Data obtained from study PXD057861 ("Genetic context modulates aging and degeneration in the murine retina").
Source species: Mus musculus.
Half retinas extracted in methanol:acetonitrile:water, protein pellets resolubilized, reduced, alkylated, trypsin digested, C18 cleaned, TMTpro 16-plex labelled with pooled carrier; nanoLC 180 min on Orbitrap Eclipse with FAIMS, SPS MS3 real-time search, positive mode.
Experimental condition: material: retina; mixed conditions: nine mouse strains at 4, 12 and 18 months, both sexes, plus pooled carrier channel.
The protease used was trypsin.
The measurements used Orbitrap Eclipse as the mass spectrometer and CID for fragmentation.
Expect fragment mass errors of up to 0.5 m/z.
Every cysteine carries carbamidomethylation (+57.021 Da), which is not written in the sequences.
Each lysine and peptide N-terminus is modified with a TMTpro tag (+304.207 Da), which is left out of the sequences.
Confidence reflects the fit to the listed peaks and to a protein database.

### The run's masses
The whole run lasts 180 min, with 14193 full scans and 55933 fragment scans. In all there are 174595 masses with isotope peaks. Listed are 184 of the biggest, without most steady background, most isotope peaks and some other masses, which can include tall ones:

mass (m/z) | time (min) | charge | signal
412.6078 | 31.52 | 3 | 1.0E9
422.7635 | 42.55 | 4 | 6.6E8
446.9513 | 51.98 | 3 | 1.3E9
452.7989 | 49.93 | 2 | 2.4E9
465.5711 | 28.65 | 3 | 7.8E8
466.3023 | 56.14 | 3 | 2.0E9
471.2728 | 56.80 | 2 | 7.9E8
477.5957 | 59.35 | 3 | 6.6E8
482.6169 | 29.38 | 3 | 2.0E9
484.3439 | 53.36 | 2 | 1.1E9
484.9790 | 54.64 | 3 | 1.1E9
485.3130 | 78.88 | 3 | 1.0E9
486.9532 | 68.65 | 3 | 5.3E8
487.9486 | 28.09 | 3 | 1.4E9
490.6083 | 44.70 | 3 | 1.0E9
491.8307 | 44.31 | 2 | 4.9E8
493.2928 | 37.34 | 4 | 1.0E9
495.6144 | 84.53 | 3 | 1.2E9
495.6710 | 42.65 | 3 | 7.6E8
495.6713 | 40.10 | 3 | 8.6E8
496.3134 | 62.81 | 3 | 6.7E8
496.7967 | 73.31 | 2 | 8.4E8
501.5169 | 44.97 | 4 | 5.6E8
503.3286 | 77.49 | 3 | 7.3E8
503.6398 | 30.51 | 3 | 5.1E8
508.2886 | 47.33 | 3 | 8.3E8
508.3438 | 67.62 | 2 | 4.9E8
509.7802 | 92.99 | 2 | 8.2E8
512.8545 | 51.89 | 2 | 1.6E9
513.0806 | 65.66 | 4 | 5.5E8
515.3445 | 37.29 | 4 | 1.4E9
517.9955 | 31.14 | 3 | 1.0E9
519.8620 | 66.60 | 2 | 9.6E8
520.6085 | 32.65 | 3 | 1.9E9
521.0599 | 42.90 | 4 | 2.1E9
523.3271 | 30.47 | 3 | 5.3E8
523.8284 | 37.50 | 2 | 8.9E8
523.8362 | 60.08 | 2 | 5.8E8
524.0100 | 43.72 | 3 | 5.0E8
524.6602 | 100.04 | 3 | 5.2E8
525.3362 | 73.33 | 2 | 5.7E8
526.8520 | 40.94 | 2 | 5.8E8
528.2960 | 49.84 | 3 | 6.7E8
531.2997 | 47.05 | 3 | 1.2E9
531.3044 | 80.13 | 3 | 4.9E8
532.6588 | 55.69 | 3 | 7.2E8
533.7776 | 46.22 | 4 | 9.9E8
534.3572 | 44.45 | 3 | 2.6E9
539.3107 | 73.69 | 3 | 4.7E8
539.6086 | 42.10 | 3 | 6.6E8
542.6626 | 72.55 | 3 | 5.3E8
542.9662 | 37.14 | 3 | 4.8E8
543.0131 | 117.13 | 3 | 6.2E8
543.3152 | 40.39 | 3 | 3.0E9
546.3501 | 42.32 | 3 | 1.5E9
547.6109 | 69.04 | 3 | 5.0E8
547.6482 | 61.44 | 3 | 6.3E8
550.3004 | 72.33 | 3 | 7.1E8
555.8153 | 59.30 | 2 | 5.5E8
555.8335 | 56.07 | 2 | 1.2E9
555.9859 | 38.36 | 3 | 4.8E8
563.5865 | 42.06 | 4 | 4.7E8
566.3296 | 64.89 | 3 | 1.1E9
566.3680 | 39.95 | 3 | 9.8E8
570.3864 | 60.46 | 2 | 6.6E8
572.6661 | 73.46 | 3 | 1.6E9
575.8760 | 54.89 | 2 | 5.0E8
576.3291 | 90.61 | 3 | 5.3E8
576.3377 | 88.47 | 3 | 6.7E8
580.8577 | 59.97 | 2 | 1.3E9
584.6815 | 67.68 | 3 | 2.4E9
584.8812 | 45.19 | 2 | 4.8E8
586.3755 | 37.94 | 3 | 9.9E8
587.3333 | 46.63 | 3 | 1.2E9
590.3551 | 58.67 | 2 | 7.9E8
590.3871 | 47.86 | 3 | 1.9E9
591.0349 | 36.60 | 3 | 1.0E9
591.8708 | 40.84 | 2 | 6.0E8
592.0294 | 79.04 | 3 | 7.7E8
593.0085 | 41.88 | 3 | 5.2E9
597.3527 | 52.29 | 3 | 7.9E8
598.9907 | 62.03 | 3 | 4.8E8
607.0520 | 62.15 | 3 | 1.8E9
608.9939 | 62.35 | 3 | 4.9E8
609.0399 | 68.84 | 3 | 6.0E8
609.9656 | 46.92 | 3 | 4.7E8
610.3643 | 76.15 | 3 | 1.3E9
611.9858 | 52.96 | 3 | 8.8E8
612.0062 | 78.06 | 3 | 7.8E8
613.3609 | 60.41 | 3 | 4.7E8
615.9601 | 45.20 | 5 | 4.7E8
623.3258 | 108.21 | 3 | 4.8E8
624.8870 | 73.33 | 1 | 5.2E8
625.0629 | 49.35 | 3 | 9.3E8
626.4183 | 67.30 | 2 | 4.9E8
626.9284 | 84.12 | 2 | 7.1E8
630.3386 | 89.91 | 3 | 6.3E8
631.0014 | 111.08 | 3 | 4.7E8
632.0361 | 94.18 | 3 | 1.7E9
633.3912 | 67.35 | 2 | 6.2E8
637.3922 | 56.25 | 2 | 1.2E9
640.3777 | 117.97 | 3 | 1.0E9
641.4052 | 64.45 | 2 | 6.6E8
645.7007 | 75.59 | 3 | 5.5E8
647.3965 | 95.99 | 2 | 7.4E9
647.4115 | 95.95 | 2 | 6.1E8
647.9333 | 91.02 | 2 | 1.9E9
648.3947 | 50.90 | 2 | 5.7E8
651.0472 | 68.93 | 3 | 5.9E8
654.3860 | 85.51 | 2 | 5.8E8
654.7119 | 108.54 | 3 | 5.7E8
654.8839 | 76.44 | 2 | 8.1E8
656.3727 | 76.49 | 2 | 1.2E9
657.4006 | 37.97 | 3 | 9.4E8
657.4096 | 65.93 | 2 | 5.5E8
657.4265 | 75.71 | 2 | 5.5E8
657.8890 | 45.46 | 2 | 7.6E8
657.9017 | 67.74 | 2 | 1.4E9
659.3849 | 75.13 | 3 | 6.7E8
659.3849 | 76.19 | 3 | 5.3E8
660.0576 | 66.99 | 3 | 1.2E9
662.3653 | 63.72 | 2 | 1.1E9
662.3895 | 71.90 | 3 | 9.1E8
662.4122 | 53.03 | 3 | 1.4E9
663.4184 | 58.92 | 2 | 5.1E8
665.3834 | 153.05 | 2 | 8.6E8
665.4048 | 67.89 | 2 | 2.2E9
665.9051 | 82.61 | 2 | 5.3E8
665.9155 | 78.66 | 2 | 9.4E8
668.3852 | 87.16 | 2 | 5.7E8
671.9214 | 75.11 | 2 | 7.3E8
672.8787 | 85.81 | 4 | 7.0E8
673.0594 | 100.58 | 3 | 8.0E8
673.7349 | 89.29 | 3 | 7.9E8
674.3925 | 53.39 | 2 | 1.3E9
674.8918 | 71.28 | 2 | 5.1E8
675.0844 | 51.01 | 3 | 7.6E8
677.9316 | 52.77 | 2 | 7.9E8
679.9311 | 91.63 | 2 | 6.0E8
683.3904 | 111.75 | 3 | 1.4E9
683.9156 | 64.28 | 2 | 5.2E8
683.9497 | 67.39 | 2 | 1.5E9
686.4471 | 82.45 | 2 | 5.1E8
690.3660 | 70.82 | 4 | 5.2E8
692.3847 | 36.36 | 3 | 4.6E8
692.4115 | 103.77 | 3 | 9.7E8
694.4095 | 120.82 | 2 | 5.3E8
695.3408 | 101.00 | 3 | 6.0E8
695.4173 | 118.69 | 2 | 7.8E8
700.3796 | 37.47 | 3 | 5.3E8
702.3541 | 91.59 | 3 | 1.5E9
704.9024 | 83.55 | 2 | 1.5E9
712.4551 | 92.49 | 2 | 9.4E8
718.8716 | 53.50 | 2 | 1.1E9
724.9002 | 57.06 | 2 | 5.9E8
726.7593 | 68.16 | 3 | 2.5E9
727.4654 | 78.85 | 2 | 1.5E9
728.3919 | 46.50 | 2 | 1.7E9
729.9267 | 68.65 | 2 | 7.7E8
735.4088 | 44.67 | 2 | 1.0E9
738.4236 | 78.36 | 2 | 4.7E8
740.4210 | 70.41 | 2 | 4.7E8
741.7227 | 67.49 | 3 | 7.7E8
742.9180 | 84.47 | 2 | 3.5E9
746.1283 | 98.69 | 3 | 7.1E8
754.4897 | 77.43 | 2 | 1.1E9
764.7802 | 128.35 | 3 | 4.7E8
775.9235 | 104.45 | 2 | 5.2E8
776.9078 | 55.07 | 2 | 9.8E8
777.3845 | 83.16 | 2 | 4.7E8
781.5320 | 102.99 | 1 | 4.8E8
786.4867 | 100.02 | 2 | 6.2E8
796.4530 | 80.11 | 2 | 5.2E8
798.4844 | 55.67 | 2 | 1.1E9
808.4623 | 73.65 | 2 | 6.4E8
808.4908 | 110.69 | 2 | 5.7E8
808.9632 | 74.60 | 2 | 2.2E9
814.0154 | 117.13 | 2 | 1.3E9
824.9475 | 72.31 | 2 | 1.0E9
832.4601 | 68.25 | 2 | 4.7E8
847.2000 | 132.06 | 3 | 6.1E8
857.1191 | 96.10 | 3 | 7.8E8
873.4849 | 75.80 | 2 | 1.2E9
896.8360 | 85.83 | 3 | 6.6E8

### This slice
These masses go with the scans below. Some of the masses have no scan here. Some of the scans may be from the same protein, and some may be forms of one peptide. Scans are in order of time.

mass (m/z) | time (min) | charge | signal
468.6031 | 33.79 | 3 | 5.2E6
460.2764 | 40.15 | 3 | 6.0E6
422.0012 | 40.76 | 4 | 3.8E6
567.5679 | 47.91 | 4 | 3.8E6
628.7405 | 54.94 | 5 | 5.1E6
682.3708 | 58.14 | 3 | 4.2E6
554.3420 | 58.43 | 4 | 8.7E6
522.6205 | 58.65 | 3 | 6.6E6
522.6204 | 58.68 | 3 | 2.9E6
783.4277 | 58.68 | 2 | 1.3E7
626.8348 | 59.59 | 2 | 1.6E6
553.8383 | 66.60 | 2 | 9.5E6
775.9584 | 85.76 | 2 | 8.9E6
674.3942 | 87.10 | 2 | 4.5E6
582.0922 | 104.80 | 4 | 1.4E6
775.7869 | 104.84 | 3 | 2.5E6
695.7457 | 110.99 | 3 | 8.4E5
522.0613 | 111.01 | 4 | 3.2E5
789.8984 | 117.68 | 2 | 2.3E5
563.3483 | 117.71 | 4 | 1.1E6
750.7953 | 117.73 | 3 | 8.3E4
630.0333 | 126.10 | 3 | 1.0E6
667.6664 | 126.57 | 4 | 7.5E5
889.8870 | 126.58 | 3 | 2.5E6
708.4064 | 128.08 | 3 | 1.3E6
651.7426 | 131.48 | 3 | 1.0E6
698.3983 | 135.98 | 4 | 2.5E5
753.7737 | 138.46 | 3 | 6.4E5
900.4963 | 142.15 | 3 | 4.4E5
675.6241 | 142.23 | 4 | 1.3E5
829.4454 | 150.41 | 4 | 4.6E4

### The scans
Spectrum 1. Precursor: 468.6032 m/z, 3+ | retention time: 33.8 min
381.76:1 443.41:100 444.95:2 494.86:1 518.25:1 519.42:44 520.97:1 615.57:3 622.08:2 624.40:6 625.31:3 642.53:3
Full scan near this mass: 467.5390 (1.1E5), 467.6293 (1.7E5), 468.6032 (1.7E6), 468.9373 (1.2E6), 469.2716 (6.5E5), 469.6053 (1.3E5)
Top hit: VDSRPEIQR, 0.99
Source protein: CKLF-like MARVEL transmembrane domain-containing protein 4 (Cmtm4, Q8CJ61)
Fragment ions: 642.53 -> y5; 443.41 -> y7^2; 519.42 -> b2; 615.57 -> b8^2; 624.40 -> y5-H2O

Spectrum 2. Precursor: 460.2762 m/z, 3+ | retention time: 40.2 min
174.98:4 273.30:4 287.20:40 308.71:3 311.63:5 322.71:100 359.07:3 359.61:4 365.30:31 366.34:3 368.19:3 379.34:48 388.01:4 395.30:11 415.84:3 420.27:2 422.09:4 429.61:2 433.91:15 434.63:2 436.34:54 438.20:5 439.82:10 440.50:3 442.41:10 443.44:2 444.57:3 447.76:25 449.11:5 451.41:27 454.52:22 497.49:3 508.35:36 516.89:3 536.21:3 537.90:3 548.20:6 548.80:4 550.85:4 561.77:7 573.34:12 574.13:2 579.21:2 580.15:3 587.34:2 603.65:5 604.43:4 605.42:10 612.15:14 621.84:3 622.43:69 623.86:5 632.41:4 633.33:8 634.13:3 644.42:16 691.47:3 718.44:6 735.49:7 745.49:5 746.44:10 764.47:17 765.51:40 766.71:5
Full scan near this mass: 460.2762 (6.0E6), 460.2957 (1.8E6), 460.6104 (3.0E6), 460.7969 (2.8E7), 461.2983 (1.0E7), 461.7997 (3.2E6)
Top hit: MHAINGK, 0.99
Source protein: Ceruloplasmin (Cp, Q61147) (or a close relative)
Fragment ions: 451.41 -> y1; 508.35 -> y2; 622.43 -> y3; 735.49 -> y4; 573.34 -> b2; 287.20 -> b2^2; 644.42 -> b3; 322.71 -> b3^2; 379.34 -> b4^2; 605.42 -> y3-NH3; 436.34 -> b1 or b5^2; 454.52 -> precursor-H2O^3

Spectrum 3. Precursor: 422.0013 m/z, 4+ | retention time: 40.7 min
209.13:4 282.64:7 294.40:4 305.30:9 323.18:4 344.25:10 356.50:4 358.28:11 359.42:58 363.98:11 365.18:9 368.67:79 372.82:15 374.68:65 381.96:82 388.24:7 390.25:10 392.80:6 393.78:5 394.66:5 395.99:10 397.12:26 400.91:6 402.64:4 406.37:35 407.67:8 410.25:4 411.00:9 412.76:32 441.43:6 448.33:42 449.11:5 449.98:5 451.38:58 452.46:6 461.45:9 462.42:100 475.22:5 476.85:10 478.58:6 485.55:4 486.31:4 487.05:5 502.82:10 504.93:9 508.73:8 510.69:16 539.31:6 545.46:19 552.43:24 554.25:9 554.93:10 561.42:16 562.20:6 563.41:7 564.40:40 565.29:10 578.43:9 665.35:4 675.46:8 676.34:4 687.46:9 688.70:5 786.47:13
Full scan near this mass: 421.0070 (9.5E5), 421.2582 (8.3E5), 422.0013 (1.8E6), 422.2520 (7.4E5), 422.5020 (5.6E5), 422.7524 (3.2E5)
Top hit: LCHAHPTLK, 0.99
Source protein: Acyl-coenzyme A thioesterase 11 (Acot11, Q8VHQ9)
Fragment ions: 451.38 -> y1; 564.40 -> y2; 665.35 -> y3; 381.96 -> y4^2; 554.25 -> y7^2; 578.43 -> b2; 358.28 -> b3^2; 786.47 -> b4; 462.42 -> b5^2; 510.69 -> b6^2; 561.42 -> b7^2; 374.68 -> b7^3; 552.43 -> b7-H2O^2; 390.25 -> a1; 687.46 -> a3; 452.46 -> y1 13C; 565.29 -> y2 13C

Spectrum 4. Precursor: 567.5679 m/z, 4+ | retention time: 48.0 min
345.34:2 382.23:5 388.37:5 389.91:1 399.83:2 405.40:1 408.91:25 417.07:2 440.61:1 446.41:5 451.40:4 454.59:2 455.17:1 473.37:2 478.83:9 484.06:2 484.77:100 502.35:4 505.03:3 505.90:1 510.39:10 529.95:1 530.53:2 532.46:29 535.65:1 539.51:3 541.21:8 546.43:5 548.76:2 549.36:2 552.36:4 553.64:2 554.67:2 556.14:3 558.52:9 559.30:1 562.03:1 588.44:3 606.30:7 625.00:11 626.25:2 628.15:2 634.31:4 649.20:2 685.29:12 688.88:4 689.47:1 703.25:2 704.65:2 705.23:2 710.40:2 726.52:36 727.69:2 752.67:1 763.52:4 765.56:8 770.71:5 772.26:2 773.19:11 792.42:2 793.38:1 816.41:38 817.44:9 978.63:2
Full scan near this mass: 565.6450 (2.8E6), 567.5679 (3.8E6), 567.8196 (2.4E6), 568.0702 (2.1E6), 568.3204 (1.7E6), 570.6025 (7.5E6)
Top hit: SIEEQQKPLTDSQR, 0.99
Source protein: Protein argonaute-2 (Ago2, Q8CJG0)
Fragment ions: 816.41 -> y7; 408.91 -> y7^2; 625.00 -> y8^2; 688.88 -> y9^2; 634.31 -> b3; 763.52 -> b4; 510.39 -> b6^2; 726.52 -> b7^2

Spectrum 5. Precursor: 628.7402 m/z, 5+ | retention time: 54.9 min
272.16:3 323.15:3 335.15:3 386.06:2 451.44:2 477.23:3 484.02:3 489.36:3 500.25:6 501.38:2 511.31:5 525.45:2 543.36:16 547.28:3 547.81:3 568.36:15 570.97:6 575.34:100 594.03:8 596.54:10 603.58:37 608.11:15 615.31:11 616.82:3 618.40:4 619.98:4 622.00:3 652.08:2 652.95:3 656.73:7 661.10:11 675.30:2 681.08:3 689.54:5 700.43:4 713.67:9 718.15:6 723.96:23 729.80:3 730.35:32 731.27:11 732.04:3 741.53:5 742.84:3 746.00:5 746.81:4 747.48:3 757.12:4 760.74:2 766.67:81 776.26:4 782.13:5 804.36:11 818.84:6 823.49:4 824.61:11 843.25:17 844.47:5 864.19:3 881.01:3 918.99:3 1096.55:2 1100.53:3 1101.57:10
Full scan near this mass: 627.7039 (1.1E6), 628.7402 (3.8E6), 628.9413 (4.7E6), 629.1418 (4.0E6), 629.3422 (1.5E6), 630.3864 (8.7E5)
Top hit: no confident match

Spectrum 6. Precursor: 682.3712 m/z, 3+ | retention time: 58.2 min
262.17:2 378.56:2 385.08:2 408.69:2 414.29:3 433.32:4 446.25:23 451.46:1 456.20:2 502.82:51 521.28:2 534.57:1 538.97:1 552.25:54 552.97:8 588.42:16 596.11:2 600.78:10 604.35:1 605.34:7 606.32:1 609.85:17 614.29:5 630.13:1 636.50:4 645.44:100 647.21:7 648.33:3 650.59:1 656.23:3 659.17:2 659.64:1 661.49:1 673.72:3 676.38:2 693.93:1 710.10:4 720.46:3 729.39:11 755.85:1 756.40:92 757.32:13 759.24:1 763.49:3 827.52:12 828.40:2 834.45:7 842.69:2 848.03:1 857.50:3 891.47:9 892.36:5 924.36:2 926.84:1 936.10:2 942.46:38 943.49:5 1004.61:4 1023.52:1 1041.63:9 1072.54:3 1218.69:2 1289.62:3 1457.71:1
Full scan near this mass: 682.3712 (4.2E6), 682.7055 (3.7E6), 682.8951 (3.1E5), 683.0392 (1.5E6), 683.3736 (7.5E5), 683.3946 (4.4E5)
Top hit: QTAASAGLVDAPAPSAASR, 0.99
Source protein: Synapsin-2 (Syn2, Q64332)
Fragment ions: 588.42 -> y6; 756.40 -> y8; 827.52 -> y9; 414.29 -> y9^2; 942.46 -> y10; 1041.63 -> y11; 521.28 -> y11^2; 433.32 -> b1; 605.34 -> b3; 676.38 -> b4; 763.49 -> b5; 834.45 -> b6; 891.47 -> b7; 446.25 -> b7^2; 1004.61 -> b8; 502.82 -> b8^2; 552.25 -> b9^2; 1218.69 -> b10; 609.85 -> b10^2; 1289.62 -> b11; 645.44 -> b11^2; 729.39 -> b13^2; 936.10 -> b18^2; 600.78 -> b10-H2O^2; 636.50 -> b11-H2O^2; 720.46 -> b13-H2O^2; 606.32 -> b3 13C; 757.32 -> y8 13C; 828.40 -> y9 13C; 892.36 -> b7 13C; 943.49 -> y10 13C

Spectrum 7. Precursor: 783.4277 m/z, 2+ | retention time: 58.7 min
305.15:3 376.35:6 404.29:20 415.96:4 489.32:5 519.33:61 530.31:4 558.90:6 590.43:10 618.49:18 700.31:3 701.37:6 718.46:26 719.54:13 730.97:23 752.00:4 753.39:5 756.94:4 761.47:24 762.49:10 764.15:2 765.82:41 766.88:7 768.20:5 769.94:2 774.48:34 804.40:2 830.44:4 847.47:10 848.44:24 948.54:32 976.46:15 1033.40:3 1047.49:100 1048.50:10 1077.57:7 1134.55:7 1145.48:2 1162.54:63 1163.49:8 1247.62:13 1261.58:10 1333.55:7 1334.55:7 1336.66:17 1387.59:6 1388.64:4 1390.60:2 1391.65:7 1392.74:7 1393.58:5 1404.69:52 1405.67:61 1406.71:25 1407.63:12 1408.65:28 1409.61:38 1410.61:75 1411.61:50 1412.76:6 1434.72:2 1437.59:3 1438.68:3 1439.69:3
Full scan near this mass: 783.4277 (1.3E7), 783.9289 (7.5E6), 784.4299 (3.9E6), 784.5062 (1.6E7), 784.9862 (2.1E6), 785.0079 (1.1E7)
Top hit: VDVTEQTGLSGR, 0.99
Source protein: Thioredoxin-related transmembrane protein 1 (Tmx1, Q8VBT0)
Fragment ions: 489.32 -> y5; 718.46 -> y7; 847.47 -> y8; 948.54 -> y9; 1047.49 -> y10; 1162.54 -> y11; 404.29 -> b1; 519.33 -> b2; 618.49 -> b3; 848.44 -> b5; 976.46 -> b6; 1077.57 -> b7; 1134.55 -> b8; 1247.62 -> b9; 1334.55 -> b10; 1391.65 -> b11; 700.31 -> y7-H2O; 1145.48 -> y11-NH3; 376.35 -> a1; 590.43 -> y6 or a3; 774.48 -> precursor-H2O^2; 1048.50 -> y10 13C; 1163.49 -> y11 13C; 1392.74 -> b11 13C

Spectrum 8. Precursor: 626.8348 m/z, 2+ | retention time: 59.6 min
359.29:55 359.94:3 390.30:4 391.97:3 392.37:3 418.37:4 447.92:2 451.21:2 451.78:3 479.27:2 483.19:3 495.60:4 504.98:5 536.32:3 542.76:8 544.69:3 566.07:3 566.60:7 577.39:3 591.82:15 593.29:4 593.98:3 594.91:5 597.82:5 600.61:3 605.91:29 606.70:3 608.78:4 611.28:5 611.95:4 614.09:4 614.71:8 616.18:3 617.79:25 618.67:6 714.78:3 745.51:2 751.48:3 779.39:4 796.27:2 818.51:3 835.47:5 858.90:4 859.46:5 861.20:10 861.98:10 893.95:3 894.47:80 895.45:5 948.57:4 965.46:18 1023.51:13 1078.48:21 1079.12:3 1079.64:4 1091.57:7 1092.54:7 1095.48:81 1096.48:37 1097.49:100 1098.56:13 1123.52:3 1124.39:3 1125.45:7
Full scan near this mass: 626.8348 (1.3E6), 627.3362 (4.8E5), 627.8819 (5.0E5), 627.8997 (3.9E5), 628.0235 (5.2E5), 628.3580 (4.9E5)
Top hit: SSGGWDALR, 0.99
Source protein: Phakinin (Bfsp2, Q6NVD9)
Fragment ions: 359.29 -> y3; 861.20 -> y8; 392.37 -> b1; 479.27 -> b2; 536.32 -> b3; 593.29 -> b4; 779.39 -> b5; 894.47 -> b6; 965.46 -> b7; 1078.48 -> b8; 451.21 -> a2; 617.79 -> precursor-H2O^2; 895.45 -> b6 13C

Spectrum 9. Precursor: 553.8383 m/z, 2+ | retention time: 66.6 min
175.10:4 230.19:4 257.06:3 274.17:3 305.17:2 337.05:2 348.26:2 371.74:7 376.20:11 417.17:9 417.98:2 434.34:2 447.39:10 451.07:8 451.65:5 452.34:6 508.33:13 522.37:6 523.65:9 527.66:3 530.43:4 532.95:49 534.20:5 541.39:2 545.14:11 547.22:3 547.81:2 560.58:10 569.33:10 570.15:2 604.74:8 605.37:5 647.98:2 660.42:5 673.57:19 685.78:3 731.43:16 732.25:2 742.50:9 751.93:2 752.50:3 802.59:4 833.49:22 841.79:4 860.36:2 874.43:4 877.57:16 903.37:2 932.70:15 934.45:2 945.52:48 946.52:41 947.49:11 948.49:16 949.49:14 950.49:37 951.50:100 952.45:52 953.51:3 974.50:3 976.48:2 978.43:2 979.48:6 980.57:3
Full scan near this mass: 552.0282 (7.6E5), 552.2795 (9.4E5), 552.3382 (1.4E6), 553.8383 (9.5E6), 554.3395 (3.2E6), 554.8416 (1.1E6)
Top hit: AALLCVR, 0.99
Source protein: Outer mitochondrial transmembrane helix translocase (Atad1, Q9D5T0)
Fragment ions: 175.10 -> y1; 434.34 -> y3; 660.42 -> y5; 731.43 -> y6; 376.20 -> b1; 447.39 -> b2; 560.58 -> b3; 673.57 -> b4; 833.49 -> b5; 932.70 -> b6; 417.17 -> y3-NH3; 530.43 -> y4-NH3; 348.26 -> a1; 545.14 -> precursor-H2O^2; 417.98 -> y3-NH3 13C; 732.25 -> y6 13C

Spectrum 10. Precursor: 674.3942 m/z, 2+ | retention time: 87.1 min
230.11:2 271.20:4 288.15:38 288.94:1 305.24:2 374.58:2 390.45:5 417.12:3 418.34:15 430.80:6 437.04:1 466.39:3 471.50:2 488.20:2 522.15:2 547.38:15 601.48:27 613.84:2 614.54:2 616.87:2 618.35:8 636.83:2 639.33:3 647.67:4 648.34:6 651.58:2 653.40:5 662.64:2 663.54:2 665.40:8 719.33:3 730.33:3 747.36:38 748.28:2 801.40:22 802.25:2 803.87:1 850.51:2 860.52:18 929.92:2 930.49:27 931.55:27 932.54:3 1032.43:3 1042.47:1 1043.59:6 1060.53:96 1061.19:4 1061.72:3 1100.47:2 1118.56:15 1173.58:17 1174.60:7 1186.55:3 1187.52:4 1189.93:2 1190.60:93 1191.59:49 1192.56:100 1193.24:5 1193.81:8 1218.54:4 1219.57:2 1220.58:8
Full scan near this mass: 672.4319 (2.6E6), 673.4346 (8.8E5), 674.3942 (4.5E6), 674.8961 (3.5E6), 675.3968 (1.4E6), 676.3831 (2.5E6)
Top hit: LEAELAEIR, 0.99
Source protein: Phakinin (Bfsp2, Q6NVD9)
Fragment ions: 288.15 -> y2; 417.12 -> y3; 601.48 -> y5; 801.40 -> y7; 930.49 -> y8; 418.34 -> b1; 547.38 -> b2; 618.35 -> b3; 747.36 -> b4; 860.52 -> b5; 931.55 -> b6; 1060.53 -> b7; 1173.58 -> b8; 271.20 -> y2-NH3; 1043.59 -> b7-NH3; 719.33 -> a4; 665.40 -> precursor-H2O^2; 748.28 -> b4 13C; 802.25 -> y7 13C; 932.54 -> b6 13C; 1174.60 -> b8 13C

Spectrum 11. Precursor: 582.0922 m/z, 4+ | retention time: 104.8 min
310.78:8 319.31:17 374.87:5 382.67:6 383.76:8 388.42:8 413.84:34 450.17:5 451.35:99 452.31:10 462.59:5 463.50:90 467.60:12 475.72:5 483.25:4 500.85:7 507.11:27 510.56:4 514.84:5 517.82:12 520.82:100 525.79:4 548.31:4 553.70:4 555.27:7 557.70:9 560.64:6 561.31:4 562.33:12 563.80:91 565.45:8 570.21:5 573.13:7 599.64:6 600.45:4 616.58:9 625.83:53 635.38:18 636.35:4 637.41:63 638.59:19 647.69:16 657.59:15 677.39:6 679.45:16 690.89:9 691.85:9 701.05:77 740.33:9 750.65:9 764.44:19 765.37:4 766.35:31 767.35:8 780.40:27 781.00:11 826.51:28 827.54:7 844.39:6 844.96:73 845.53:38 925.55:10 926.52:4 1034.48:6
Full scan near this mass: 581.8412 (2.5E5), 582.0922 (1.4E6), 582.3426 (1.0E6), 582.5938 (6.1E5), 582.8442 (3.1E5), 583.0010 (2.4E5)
Top hit: FINFVSDKEWK, 0.99
Source protein: Thioredoxin-related transmembrane protein 1 (Tmx1, Q8VBT0)
Fragment ions: 451.35 -> y1; 637.41 -> y2; 319.31 -> y2^2; 766.35 -> y3; 383.76 -> y3^2; 657.59 -> y5^2; 701.05 -> y6^2; 750.65 -> y7^2; 565.45 -> b2; 679.45 -> b3; 826.51 -> b4; 413.84 -> b4^2; 925.55 -> b5; 463.50 -> b5^2; 507.11 -> b6^2; 780.40 -> b8^2; 844.96 -> b9^2; 638.59 -> y2 13C; 767.35 -> y3 13C; 827.54 -> b4 13C; 926.52 -> b5 13C

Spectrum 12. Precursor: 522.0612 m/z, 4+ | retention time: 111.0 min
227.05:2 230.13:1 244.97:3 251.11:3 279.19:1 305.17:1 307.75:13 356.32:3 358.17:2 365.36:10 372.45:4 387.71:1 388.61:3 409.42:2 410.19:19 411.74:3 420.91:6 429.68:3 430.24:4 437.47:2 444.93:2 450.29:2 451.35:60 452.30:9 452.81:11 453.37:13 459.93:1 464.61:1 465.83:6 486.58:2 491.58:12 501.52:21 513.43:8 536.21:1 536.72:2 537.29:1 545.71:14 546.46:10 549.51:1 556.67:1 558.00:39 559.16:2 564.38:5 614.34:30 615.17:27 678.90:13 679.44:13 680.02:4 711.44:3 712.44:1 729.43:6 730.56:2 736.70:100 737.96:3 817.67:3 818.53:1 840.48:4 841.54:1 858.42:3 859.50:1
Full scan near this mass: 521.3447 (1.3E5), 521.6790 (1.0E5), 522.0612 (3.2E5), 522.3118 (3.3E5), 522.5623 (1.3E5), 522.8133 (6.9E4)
Top hit: LREAVQLLEDYK, 0.99
Source protein: Sideroflexin-5 (Sfxn5, Q925N0)
Fragment ions: 451.35 -> y1; 614.34 -> y2; 307.75 -> y2^2; 729.43 -> y3; 365.36 -> y3^2; 858.42 -> y4; 501.52 -> b6^2; 558.00 -> b7^2; 678.90 -> b9^2; 736.70 -> b10^2; 711.44 -> y3-H2O; 840.48 -> y4-H2O; 452.30 -> y1 13C; 712.44 -> y3-H2O 13C; 730.56 -> y3 13C; 841.54 -> y4-H2O 13C; 859.50 -> y4 13C

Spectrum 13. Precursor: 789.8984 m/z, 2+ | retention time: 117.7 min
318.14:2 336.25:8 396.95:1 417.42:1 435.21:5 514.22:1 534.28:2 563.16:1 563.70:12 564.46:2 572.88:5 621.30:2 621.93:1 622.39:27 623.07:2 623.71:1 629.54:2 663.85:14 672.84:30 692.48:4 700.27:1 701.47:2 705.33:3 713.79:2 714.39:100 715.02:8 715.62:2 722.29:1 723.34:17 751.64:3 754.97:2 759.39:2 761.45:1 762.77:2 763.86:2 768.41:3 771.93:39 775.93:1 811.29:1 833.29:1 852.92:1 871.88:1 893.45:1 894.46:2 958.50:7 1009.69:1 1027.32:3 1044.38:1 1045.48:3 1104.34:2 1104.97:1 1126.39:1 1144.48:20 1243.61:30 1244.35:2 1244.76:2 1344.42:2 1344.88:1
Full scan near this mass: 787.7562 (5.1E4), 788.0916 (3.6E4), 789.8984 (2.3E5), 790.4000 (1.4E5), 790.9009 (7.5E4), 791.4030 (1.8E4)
Top hit: TEEFFSVVTTD, 0.99
Source protein: Isoform 2 of Nuclear receptor coactivator 1 (Ncoa1, P70365-2)
Fragment ions: 336.25 -> y3; 435.21 -> y4; 534.28 -> y5; 768.41 -> y7; 958.50 -> b5; 1045.48 -> b6; 1144.48 -> b7; 1243.61 -> b8

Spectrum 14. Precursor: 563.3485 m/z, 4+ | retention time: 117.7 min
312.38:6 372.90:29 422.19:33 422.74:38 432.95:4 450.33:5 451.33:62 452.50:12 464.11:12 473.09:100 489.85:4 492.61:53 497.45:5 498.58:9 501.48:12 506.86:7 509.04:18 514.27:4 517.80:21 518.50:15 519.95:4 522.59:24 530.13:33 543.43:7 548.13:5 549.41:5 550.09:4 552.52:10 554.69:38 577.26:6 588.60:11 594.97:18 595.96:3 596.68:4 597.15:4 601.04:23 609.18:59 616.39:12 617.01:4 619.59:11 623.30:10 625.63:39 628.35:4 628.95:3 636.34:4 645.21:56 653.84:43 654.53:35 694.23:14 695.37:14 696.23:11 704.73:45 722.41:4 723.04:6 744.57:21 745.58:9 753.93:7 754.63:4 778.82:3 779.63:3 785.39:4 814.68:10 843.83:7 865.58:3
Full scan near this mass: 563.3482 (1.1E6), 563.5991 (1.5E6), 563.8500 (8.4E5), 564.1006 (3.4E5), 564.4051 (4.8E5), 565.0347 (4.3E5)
Top hit: GLVAVVTGGASGLGLATAK, 0.99
Source protein: a variant or close relative of 3-hydroxyacyl-CoA dehydrogenase type-2 (Hsd17b10, O08756)
Fragment ions: 451.33 -> y1; 522.59 -> y2; 623.30 -> y3; 517.80 -> y8^2; 625.63 -> y11^2; 653.84 -> y12^2; 704.73 -> y13^2; 753.93 -> y14^2; 744.57 -> b5; 530.13 -> b9^2; 609.18 -> b11^2; 814.68 -> b16^2; 552.52 -> y9-H2O^2; 694.23 -> b13^2 or y4; 452.50 -> y1 13C; 745.58 -> b5 13C

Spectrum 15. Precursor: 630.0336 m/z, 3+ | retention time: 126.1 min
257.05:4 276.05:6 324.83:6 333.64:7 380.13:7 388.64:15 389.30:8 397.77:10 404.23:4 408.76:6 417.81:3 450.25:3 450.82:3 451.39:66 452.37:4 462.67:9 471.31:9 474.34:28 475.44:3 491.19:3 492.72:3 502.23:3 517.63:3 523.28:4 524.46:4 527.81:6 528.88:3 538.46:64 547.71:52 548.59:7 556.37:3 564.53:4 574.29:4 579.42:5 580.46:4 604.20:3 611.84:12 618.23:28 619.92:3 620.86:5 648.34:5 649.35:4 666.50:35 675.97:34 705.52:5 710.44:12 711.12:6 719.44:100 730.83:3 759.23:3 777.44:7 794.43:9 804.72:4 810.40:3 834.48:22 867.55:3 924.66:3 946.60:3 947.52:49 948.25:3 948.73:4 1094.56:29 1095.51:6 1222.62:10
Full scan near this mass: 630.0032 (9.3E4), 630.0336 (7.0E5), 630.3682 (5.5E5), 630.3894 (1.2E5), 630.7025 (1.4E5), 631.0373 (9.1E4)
Top hit: WLTELFQQSK, 0.99
Source protein: Eukaryotic translation initiation factor 4 gamma 2 (Eif4g2, Q62448)
Fragment ions: 451.39 -> y1; 538.46 -> y2; 666.50 -> y3; 794.43 -> y4; 397.77 -> y4^2; 471.31 -> y5^2; 527.81 -> y6^2; 491.19 -> b1; 705.52 -> b3; 834.48 -> b4; 947.52 -> b5; 474.34 -> b5^2; 1094.56 -> b6; 547.71 -> b6^2; 1222.62 -> b7; 611.84 -> b7^2; 675.97 -> b8^2; 719.44 -> b9^2; 648.34 -> y3-H2O; 777.44 -> y4-NH3; 710.44 -> b9-H2O^2; 462.67 -> y5-H2O^2 or y5-NH3^2; 452.37 -> y1 13C; 1095.51 -> b6 13C

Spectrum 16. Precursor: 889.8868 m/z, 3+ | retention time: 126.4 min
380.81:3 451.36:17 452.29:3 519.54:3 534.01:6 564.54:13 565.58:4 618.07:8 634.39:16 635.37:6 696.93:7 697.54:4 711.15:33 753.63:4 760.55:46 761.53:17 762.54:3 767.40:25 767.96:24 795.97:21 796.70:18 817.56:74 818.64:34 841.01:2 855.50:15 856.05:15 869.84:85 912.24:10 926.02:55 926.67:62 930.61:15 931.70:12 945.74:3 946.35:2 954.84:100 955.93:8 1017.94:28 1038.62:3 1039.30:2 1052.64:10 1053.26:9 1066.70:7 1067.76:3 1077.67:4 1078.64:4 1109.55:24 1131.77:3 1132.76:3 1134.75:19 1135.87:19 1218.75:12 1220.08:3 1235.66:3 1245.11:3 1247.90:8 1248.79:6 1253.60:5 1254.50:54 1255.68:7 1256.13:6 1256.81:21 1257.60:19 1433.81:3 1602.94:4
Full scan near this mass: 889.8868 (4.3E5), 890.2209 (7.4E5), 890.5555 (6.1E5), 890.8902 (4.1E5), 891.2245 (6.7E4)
Top hit: TIDKPAWLGFLGPVIK, 0.99
Source protein: Ceruloplasmin (Cp, Q61147)
Fragment ions: 451.36 -> y1; 564.54 -> y2; 760.55 -> y4; 380.81 -> y4^2; 817.56 -> y5; 930.61 -> y6; 1077.67 -> y7; 1134.75 -> y8; 1247.90 -> y9; 1433.81 -> y10; 1017.94 -> y13^2; 1131.77 -> y15^2; 634.39 -> b3; 1066.70 -> b4; 534.01 -> b4^2; 618.07 -> b6^2; 711.15 -> b7^2; 767.40 -> b8^2; 795.97 -> b9^2; 869.84 -> b10^2; 926.02 -> b11^2; 954.84 -> b12^2; 1052.64 -> b14^2; 1109.55 -> b15^2; 945.74 -> b12-H2O^2; 452.29 -> y1 13C; 565.58 -> y2 13C; 635.37 -> b3 13C; 761.53 -> y4 13C; 818.64 -> y5 13C; 1067.76 -> b4 13C; 1248.79 -> y9 13C

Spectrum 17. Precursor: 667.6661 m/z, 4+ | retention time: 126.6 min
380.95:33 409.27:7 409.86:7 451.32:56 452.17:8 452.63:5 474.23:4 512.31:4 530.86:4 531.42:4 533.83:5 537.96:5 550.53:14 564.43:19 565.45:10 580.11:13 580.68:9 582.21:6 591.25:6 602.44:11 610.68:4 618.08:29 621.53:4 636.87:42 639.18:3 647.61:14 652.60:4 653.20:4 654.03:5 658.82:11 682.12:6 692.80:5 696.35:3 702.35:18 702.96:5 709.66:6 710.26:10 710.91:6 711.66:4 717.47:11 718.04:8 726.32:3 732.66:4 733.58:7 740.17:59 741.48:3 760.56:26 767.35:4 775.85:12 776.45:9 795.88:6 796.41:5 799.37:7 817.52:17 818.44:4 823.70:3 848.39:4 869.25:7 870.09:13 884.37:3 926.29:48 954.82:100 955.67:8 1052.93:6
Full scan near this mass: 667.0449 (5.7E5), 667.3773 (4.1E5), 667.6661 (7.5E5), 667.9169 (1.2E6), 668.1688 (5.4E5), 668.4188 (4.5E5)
The same neutral mass as scan 16, in a different charge state and at about the same time. Recurring here: scan 16's b6^2, b11^2, b12^2, y1, y2, y4, y4^2 and y5.
Top hit: TIDKPAWLGFLGPVIK, 0.99
Source protein: Ceruloplasmin (Cp, Q61147)
Fragment ions: 451.32 -> y1; 564.43 -> y2; 760.56 -> y4; 380.95 -> y4^2; 817.52 -> y5; 618.08 -> b6^2; 926.29 -> b11^2; 954.82 -> b12^2; 717.47 -> y10^2 or y14^3; 452.17 -> y1 13C; 818.44 -> y5 13C

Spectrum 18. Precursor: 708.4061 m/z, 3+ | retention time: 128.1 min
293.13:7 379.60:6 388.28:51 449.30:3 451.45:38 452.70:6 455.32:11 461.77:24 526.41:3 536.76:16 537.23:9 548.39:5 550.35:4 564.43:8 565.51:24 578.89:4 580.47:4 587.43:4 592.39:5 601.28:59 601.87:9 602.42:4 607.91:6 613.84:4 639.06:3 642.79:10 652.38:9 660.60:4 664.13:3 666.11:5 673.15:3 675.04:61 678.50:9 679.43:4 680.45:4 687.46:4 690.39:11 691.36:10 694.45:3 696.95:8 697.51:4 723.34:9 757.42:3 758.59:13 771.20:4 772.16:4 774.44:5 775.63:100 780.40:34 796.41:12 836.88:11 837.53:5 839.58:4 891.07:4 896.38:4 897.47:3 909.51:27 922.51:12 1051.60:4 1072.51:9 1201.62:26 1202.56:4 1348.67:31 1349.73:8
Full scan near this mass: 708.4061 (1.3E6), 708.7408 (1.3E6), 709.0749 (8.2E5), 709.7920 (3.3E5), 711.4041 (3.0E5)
Top hit: SFLSGLYEFPLNK, 0.99
Source protein: tRNA (adenine(58)-N(1))-methyltransferase non-catalytic subunit TRM6 (Trmt6, Q8CE96)
Fragment ions: 451.45 -> y1; 565.51 -> y2; 678.50 -> y3; 775.63 -> y4; 388.28 -> y4^2; 922.51 -> y5; 461.77 -> y5^2; 1051.60 -> y6; 526.41 -> y6^2; 607.91 -> y7^2; 652.38 -> b3; 796.41 -> b5; 909.51 -> b6; 455.32 -> b6^2; 1072.51 -> b7; 536.76 -> b7^2; 1201.62 -> b8; 601.28 -> b8^2; 1348.67 -> b9; 675.04 -> b9^2; 723.34 -> b10^2; 780.40 -> b11^2; 836.88 -> b12^2; 548.39 -> y2-NH3; 757.42 -> y4-H2O; 592.39 -> b8-H2O^2; 679.43 -> y3 13C; 1202.56 -> b8 13C; 1349.73 -> b9 13C

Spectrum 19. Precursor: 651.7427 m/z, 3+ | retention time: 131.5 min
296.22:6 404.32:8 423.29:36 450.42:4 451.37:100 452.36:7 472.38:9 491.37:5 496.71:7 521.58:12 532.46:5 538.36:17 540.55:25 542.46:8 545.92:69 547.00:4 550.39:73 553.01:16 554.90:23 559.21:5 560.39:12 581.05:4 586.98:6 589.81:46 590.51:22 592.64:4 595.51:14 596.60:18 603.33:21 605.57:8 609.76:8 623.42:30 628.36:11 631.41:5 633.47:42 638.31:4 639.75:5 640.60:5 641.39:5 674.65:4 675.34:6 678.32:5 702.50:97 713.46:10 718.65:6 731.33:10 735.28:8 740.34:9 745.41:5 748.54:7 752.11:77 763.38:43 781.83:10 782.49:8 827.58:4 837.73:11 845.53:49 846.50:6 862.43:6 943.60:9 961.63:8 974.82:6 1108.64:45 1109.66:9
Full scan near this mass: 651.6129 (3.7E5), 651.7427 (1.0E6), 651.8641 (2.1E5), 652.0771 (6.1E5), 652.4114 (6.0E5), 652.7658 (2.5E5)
Top hit: MLTLPTFPVVVK, 0.99
Source protein: Synapsin-2 (Syn2, Q64332)
Fragment ions: 451.37 -> y1; 550.39 -> y2; 748.54 -> y4; 845.53 -> y5; 423.29 -> y5^2; 763.38 -> b4; 961.63 -> b6; 1108.64 -> b7; 554.90 -> b7^2; 603.33 -> b8^2; 702.50 -> b10^2; 752.11 -> b11^2; 631.41 -> y3-H2O; 827.58 -> y5-H2O; 538.36 -> y7-H2O^2; 745.41 -> b4-H2O; 943.60 -> b6-H2O; 472.38 -> b6-H2O^2; 545.92 -> b7-H2O^2; 452.36 -> y1 13C; 846.50 -> y5 13C; 1109.66 -> b7 13C

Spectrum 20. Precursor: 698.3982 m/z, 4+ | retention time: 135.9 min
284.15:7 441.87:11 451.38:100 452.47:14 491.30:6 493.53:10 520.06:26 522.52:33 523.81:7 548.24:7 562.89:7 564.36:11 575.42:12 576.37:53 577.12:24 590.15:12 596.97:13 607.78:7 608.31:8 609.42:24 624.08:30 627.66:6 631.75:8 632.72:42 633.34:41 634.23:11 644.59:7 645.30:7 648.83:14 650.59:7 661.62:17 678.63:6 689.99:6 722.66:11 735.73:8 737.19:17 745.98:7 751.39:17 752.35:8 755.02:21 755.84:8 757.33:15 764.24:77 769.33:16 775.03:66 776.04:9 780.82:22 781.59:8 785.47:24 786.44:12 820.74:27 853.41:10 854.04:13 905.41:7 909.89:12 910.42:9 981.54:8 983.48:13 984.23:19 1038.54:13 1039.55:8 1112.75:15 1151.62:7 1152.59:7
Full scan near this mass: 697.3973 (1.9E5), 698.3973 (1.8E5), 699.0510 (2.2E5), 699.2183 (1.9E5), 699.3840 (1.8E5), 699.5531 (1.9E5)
Top hit: IFGYPVGIIGNNGVLFSESAK, 0.99
Source protein: Methylcrotonoyl-CoA carboxylase beta chain, mitochondrial (Mccc2, Q3ULD5)
Fragment ions: 451.38 -> y1; 522.52 -> y2; 609.42 -> y3; 678.63 -> y10^2; 735.73 -> y11^2; 764.24 -> y12^2; 820.74 -> y13^2; 905.41 -> y15^2; 785.47 -> b4; 981.54 -> b6; 1038.54 -> b7; 1151.62 -> b8; 576.37 -> b8^2; 661.62 -> b10^2; 853.41 -> b14^2; 910.42 -> b15^2; 983.48 -> b16^2; 452.47 -> y1 13C; 786.44 -> b4 13C; 1039.55 -> b7 13C

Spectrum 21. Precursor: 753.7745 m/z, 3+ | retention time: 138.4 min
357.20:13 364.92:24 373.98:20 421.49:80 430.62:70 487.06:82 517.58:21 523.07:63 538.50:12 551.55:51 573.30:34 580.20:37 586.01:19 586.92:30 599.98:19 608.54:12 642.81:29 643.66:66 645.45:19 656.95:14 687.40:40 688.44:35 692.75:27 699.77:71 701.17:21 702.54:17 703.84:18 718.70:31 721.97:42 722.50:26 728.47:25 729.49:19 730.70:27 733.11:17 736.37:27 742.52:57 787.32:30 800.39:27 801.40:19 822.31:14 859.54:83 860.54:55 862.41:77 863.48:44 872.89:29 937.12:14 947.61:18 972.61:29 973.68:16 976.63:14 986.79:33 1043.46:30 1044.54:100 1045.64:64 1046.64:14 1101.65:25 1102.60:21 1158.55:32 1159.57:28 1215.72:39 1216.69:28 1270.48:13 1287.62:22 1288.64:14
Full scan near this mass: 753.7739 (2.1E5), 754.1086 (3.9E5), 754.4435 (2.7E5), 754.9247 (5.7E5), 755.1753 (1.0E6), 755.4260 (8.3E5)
Top hit: LVQTIIENPFLNGEVIR, 0.99
Source protein: 3-hydroxyacyl-CoA dehydrogenase type-2 (Hsd17b10, O08756)
Fragment ions: 573.30 -> y5; 687.40 -> y6; 800.39 -> y7; 947.61 -> y8; 1044.54 -> y9; 523.07 -> y9^2; 1158.55 -> y10; 580.20 -> y10^2; 1287.62 -> y11; 701.17 -> y12^2; 645.45 -> b3; 859.54 -> b5; 972.61 -> b6; 1101.65 -> b7; 1215.72 -> b8; 608.54 -> b8^2; 656.95 -> b9^2; 730.70 -> b10^2; 937.12 -> b14^2; 986.79 -> b15^2; 1043.46 -> b16^2; 728.47 -> b4-H2O; 860.54 -> b5 13C; 973.68 -> b6 13C; 1045.64 -> y9 13C; 1102.60 -> b7 13C; 1159.57 -> y10 13C; 1216.69 -> b8 13C; 1288.64 -> y11 13C

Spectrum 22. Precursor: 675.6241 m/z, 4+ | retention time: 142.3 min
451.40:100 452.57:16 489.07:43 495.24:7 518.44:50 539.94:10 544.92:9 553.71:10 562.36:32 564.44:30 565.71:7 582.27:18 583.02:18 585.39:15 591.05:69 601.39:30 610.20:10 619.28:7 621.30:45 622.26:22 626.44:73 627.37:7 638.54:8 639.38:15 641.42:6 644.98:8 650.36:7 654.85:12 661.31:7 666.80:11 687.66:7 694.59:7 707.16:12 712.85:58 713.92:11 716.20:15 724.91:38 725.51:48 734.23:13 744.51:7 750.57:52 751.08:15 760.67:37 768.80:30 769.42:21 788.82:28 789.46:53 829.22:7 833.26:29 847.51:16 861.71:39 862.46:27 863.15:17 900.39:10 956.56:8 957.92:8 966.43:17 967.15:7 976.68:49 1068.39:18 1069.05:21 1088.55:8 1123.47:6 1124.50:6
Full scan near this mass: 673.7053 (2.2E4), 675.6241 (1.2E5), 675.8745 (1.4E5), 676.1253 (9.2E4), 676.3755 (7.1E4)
Top hit: GWGELEFGAGDLQGPLFGLK, 0.99
Source protein: DnaJ homolog subfamily C member 11 (Dnajc11, Q5U458)
Fragment ions: 451.40 -> y1; 564.44 -> y2; 621.30 -> y3; 518.44 -> y7^2; 724.91 -> y11^2; 760.67 -> y12^2; 862.46 -> y14^2; 847.51 -> b5; 976.68 -> b6; 1123.47 -> b7; 654.85 -> b10^2; 833.26 -> b13^2; 861.71 -> b14^2; 966.43 -> b16^2; 750.57 -> y4-H2O; 687.66 -> y10-H2O^2; 768.80 -> y4 or b12^2; 452.57 -> y1 13C; 622.26 -> y3 13C

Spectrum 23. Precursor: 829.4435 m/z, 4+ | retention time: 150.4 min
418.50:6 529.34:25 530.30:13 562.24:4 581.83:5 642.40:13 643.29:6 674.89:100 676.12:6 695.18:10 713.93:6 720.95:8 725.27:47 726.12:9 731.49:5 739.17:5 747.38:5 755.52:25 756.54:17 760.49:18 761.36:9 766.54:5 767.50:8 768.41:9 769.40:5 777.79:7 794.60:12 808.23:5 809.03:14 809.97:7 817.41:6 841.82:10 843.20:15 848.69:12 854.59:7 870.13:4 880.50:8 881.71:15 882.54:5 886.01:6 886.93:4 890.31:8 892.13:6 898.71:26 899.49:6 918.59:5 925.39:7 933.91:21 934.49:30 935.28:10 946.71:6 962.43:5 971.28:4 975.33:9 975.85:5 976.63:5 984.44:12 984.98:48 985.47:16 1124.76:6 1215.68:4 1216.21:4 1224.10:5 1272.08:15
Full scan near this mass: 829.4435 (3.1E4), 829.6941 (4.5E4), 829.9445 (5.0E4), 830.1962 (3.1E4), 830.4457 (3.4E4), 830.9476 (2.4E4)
Top hit: LYWINEDGEEELATPPLDGIILPGVTR, 0.99
Source protein: Branched-chain-amino-acid aminotransferase, cytosolic (Bcat1, P24288)
Fragment ions: 529.34 -> y5; 642.40 -> y6; 755.52 -> y7; 674.89 -> y13^2; 725.27 -> y14^2; 760.49 -> y15^2; 881.71 -> y17^2; 418.50 -> b1; 767.50 -> b3; 880.50 -> b4; 898.71 -> b12^2; 933.91 -> b13^2; 984.98 -> b14^2; 1224.10 -> b19^2; 643.29 -> y6 13C

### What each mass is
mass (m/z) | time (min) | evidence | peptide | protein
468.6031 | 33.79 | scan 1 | VDSRPEIQR | Cmtm4
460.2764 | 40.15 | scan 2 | MHAINGK | Cp (or a close relative)
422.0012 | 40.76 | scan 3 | LCHAHPTLK | Acot11
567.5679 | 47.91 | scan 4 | SIEEQQKPLTDSQR | Ago2
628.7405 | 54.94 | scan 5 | unlabelled | -
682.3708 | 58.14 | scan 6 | QTAASAGLVDAPAPSAASR | Syn2
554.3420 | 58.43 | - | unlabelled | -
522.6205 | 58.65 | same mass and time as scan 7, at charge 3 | VDVTEQTGLSGR | Tmx1
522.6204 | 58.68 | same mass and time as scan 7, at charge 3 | VDVTEQTGLSGR | Tmx1
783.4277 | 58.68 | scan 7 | VDVTEQTGLSGR | Tmx1
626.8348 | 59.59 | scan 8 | SSGGWDALR | Bfsp2
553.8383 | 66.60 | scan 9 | AALLCVR | Atad1
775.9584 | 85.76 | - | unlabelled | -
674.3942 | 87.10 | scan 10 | LEAELAEIR | Bfsp2
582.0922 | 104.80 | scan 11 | FINFVSDKEWK | Tmx1
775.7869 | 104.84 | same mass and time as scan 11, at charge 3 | FINFVSDKEWK | Tmx1
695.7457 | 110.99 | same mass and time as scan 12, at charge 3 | LREAVQLLEDYK | Sfxn5
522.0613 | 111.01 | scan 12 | LREAVQLLEDYK | Sfxn5
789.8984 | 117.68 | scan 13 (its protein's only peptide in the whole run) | TEEFFSVVTTD | Ncoa1 (rests on one peptide)
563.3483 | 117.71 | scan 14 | GLVAVVTGGASGLGLATAK | a variant or close relative of Hsd17b10
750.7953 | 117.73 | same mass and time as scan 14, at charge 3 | GLVAVVTGGASGLGLATAK | a variant or close relative of Hsd17b10
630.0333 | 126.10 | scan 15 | WLTELFQQSK | Eif4g2
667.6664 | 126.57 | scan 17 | TIDKPAWLGFLGPVIK | Cp
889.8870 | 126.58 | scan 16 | TIDKPAWLGFLGPVIK | Cp
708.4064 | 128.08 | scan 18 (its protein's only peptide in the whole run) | SFLSGLYEFPLNK | Trmt6 (rests on one peptide)
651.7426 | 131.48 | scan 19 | MLTLPTFPVVVK | Syn2
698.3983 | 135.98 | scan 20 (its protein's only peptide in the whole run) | IFGYPVGIIGNNGVLFSESAK | Mccc2 (rests on one peptide)
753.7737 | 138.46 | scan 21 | LVQTIIENPFLNGEVIR | Hsd17b10
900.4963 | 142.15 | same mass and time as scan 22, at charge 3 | GWGELEFGAGDLQGPLFGLK | Dnajc11
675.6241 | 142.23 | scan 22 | GWGELEFGAGDLQGPLFGLK | Dnajc11
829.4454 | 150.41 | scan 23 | LYWINEDGEEELATPPLDGIILPGVTR | Bcat1

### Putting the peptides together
- Scans 2, 16 and 17: 2 peptides of Ceruloplasmin (Cp, Q61147). These scans cover residues 83-98 and 953-959 of its 1061 residues. 1 of the peptides could also come from a close relative.
- Scans 6 and 19: 2 peptides of Synapsin-2 (Syn2, Q64332). These scans cover residues 94-112 and 259-270 of its 586 residues.
- Scans 7 and 11: 2 peptides of Thioredoxin-related transmembrane protein 1 (Tmx1, Q8VBT0). These scans cover residues 83-94 and 123-133 of its 278 residues.
- Scans 8 and 10: 2 peptides of Phakinin (Bfsp2, Q6NVD9). These scans cover residues 147-155 and 371-379 of its 416 residues.
- Scans 14 and 21: 2 peptides of 3-hydroxyacyl-CoA dehydrogenase type-2 (Hsd17b10, O08756) or of its close relatives.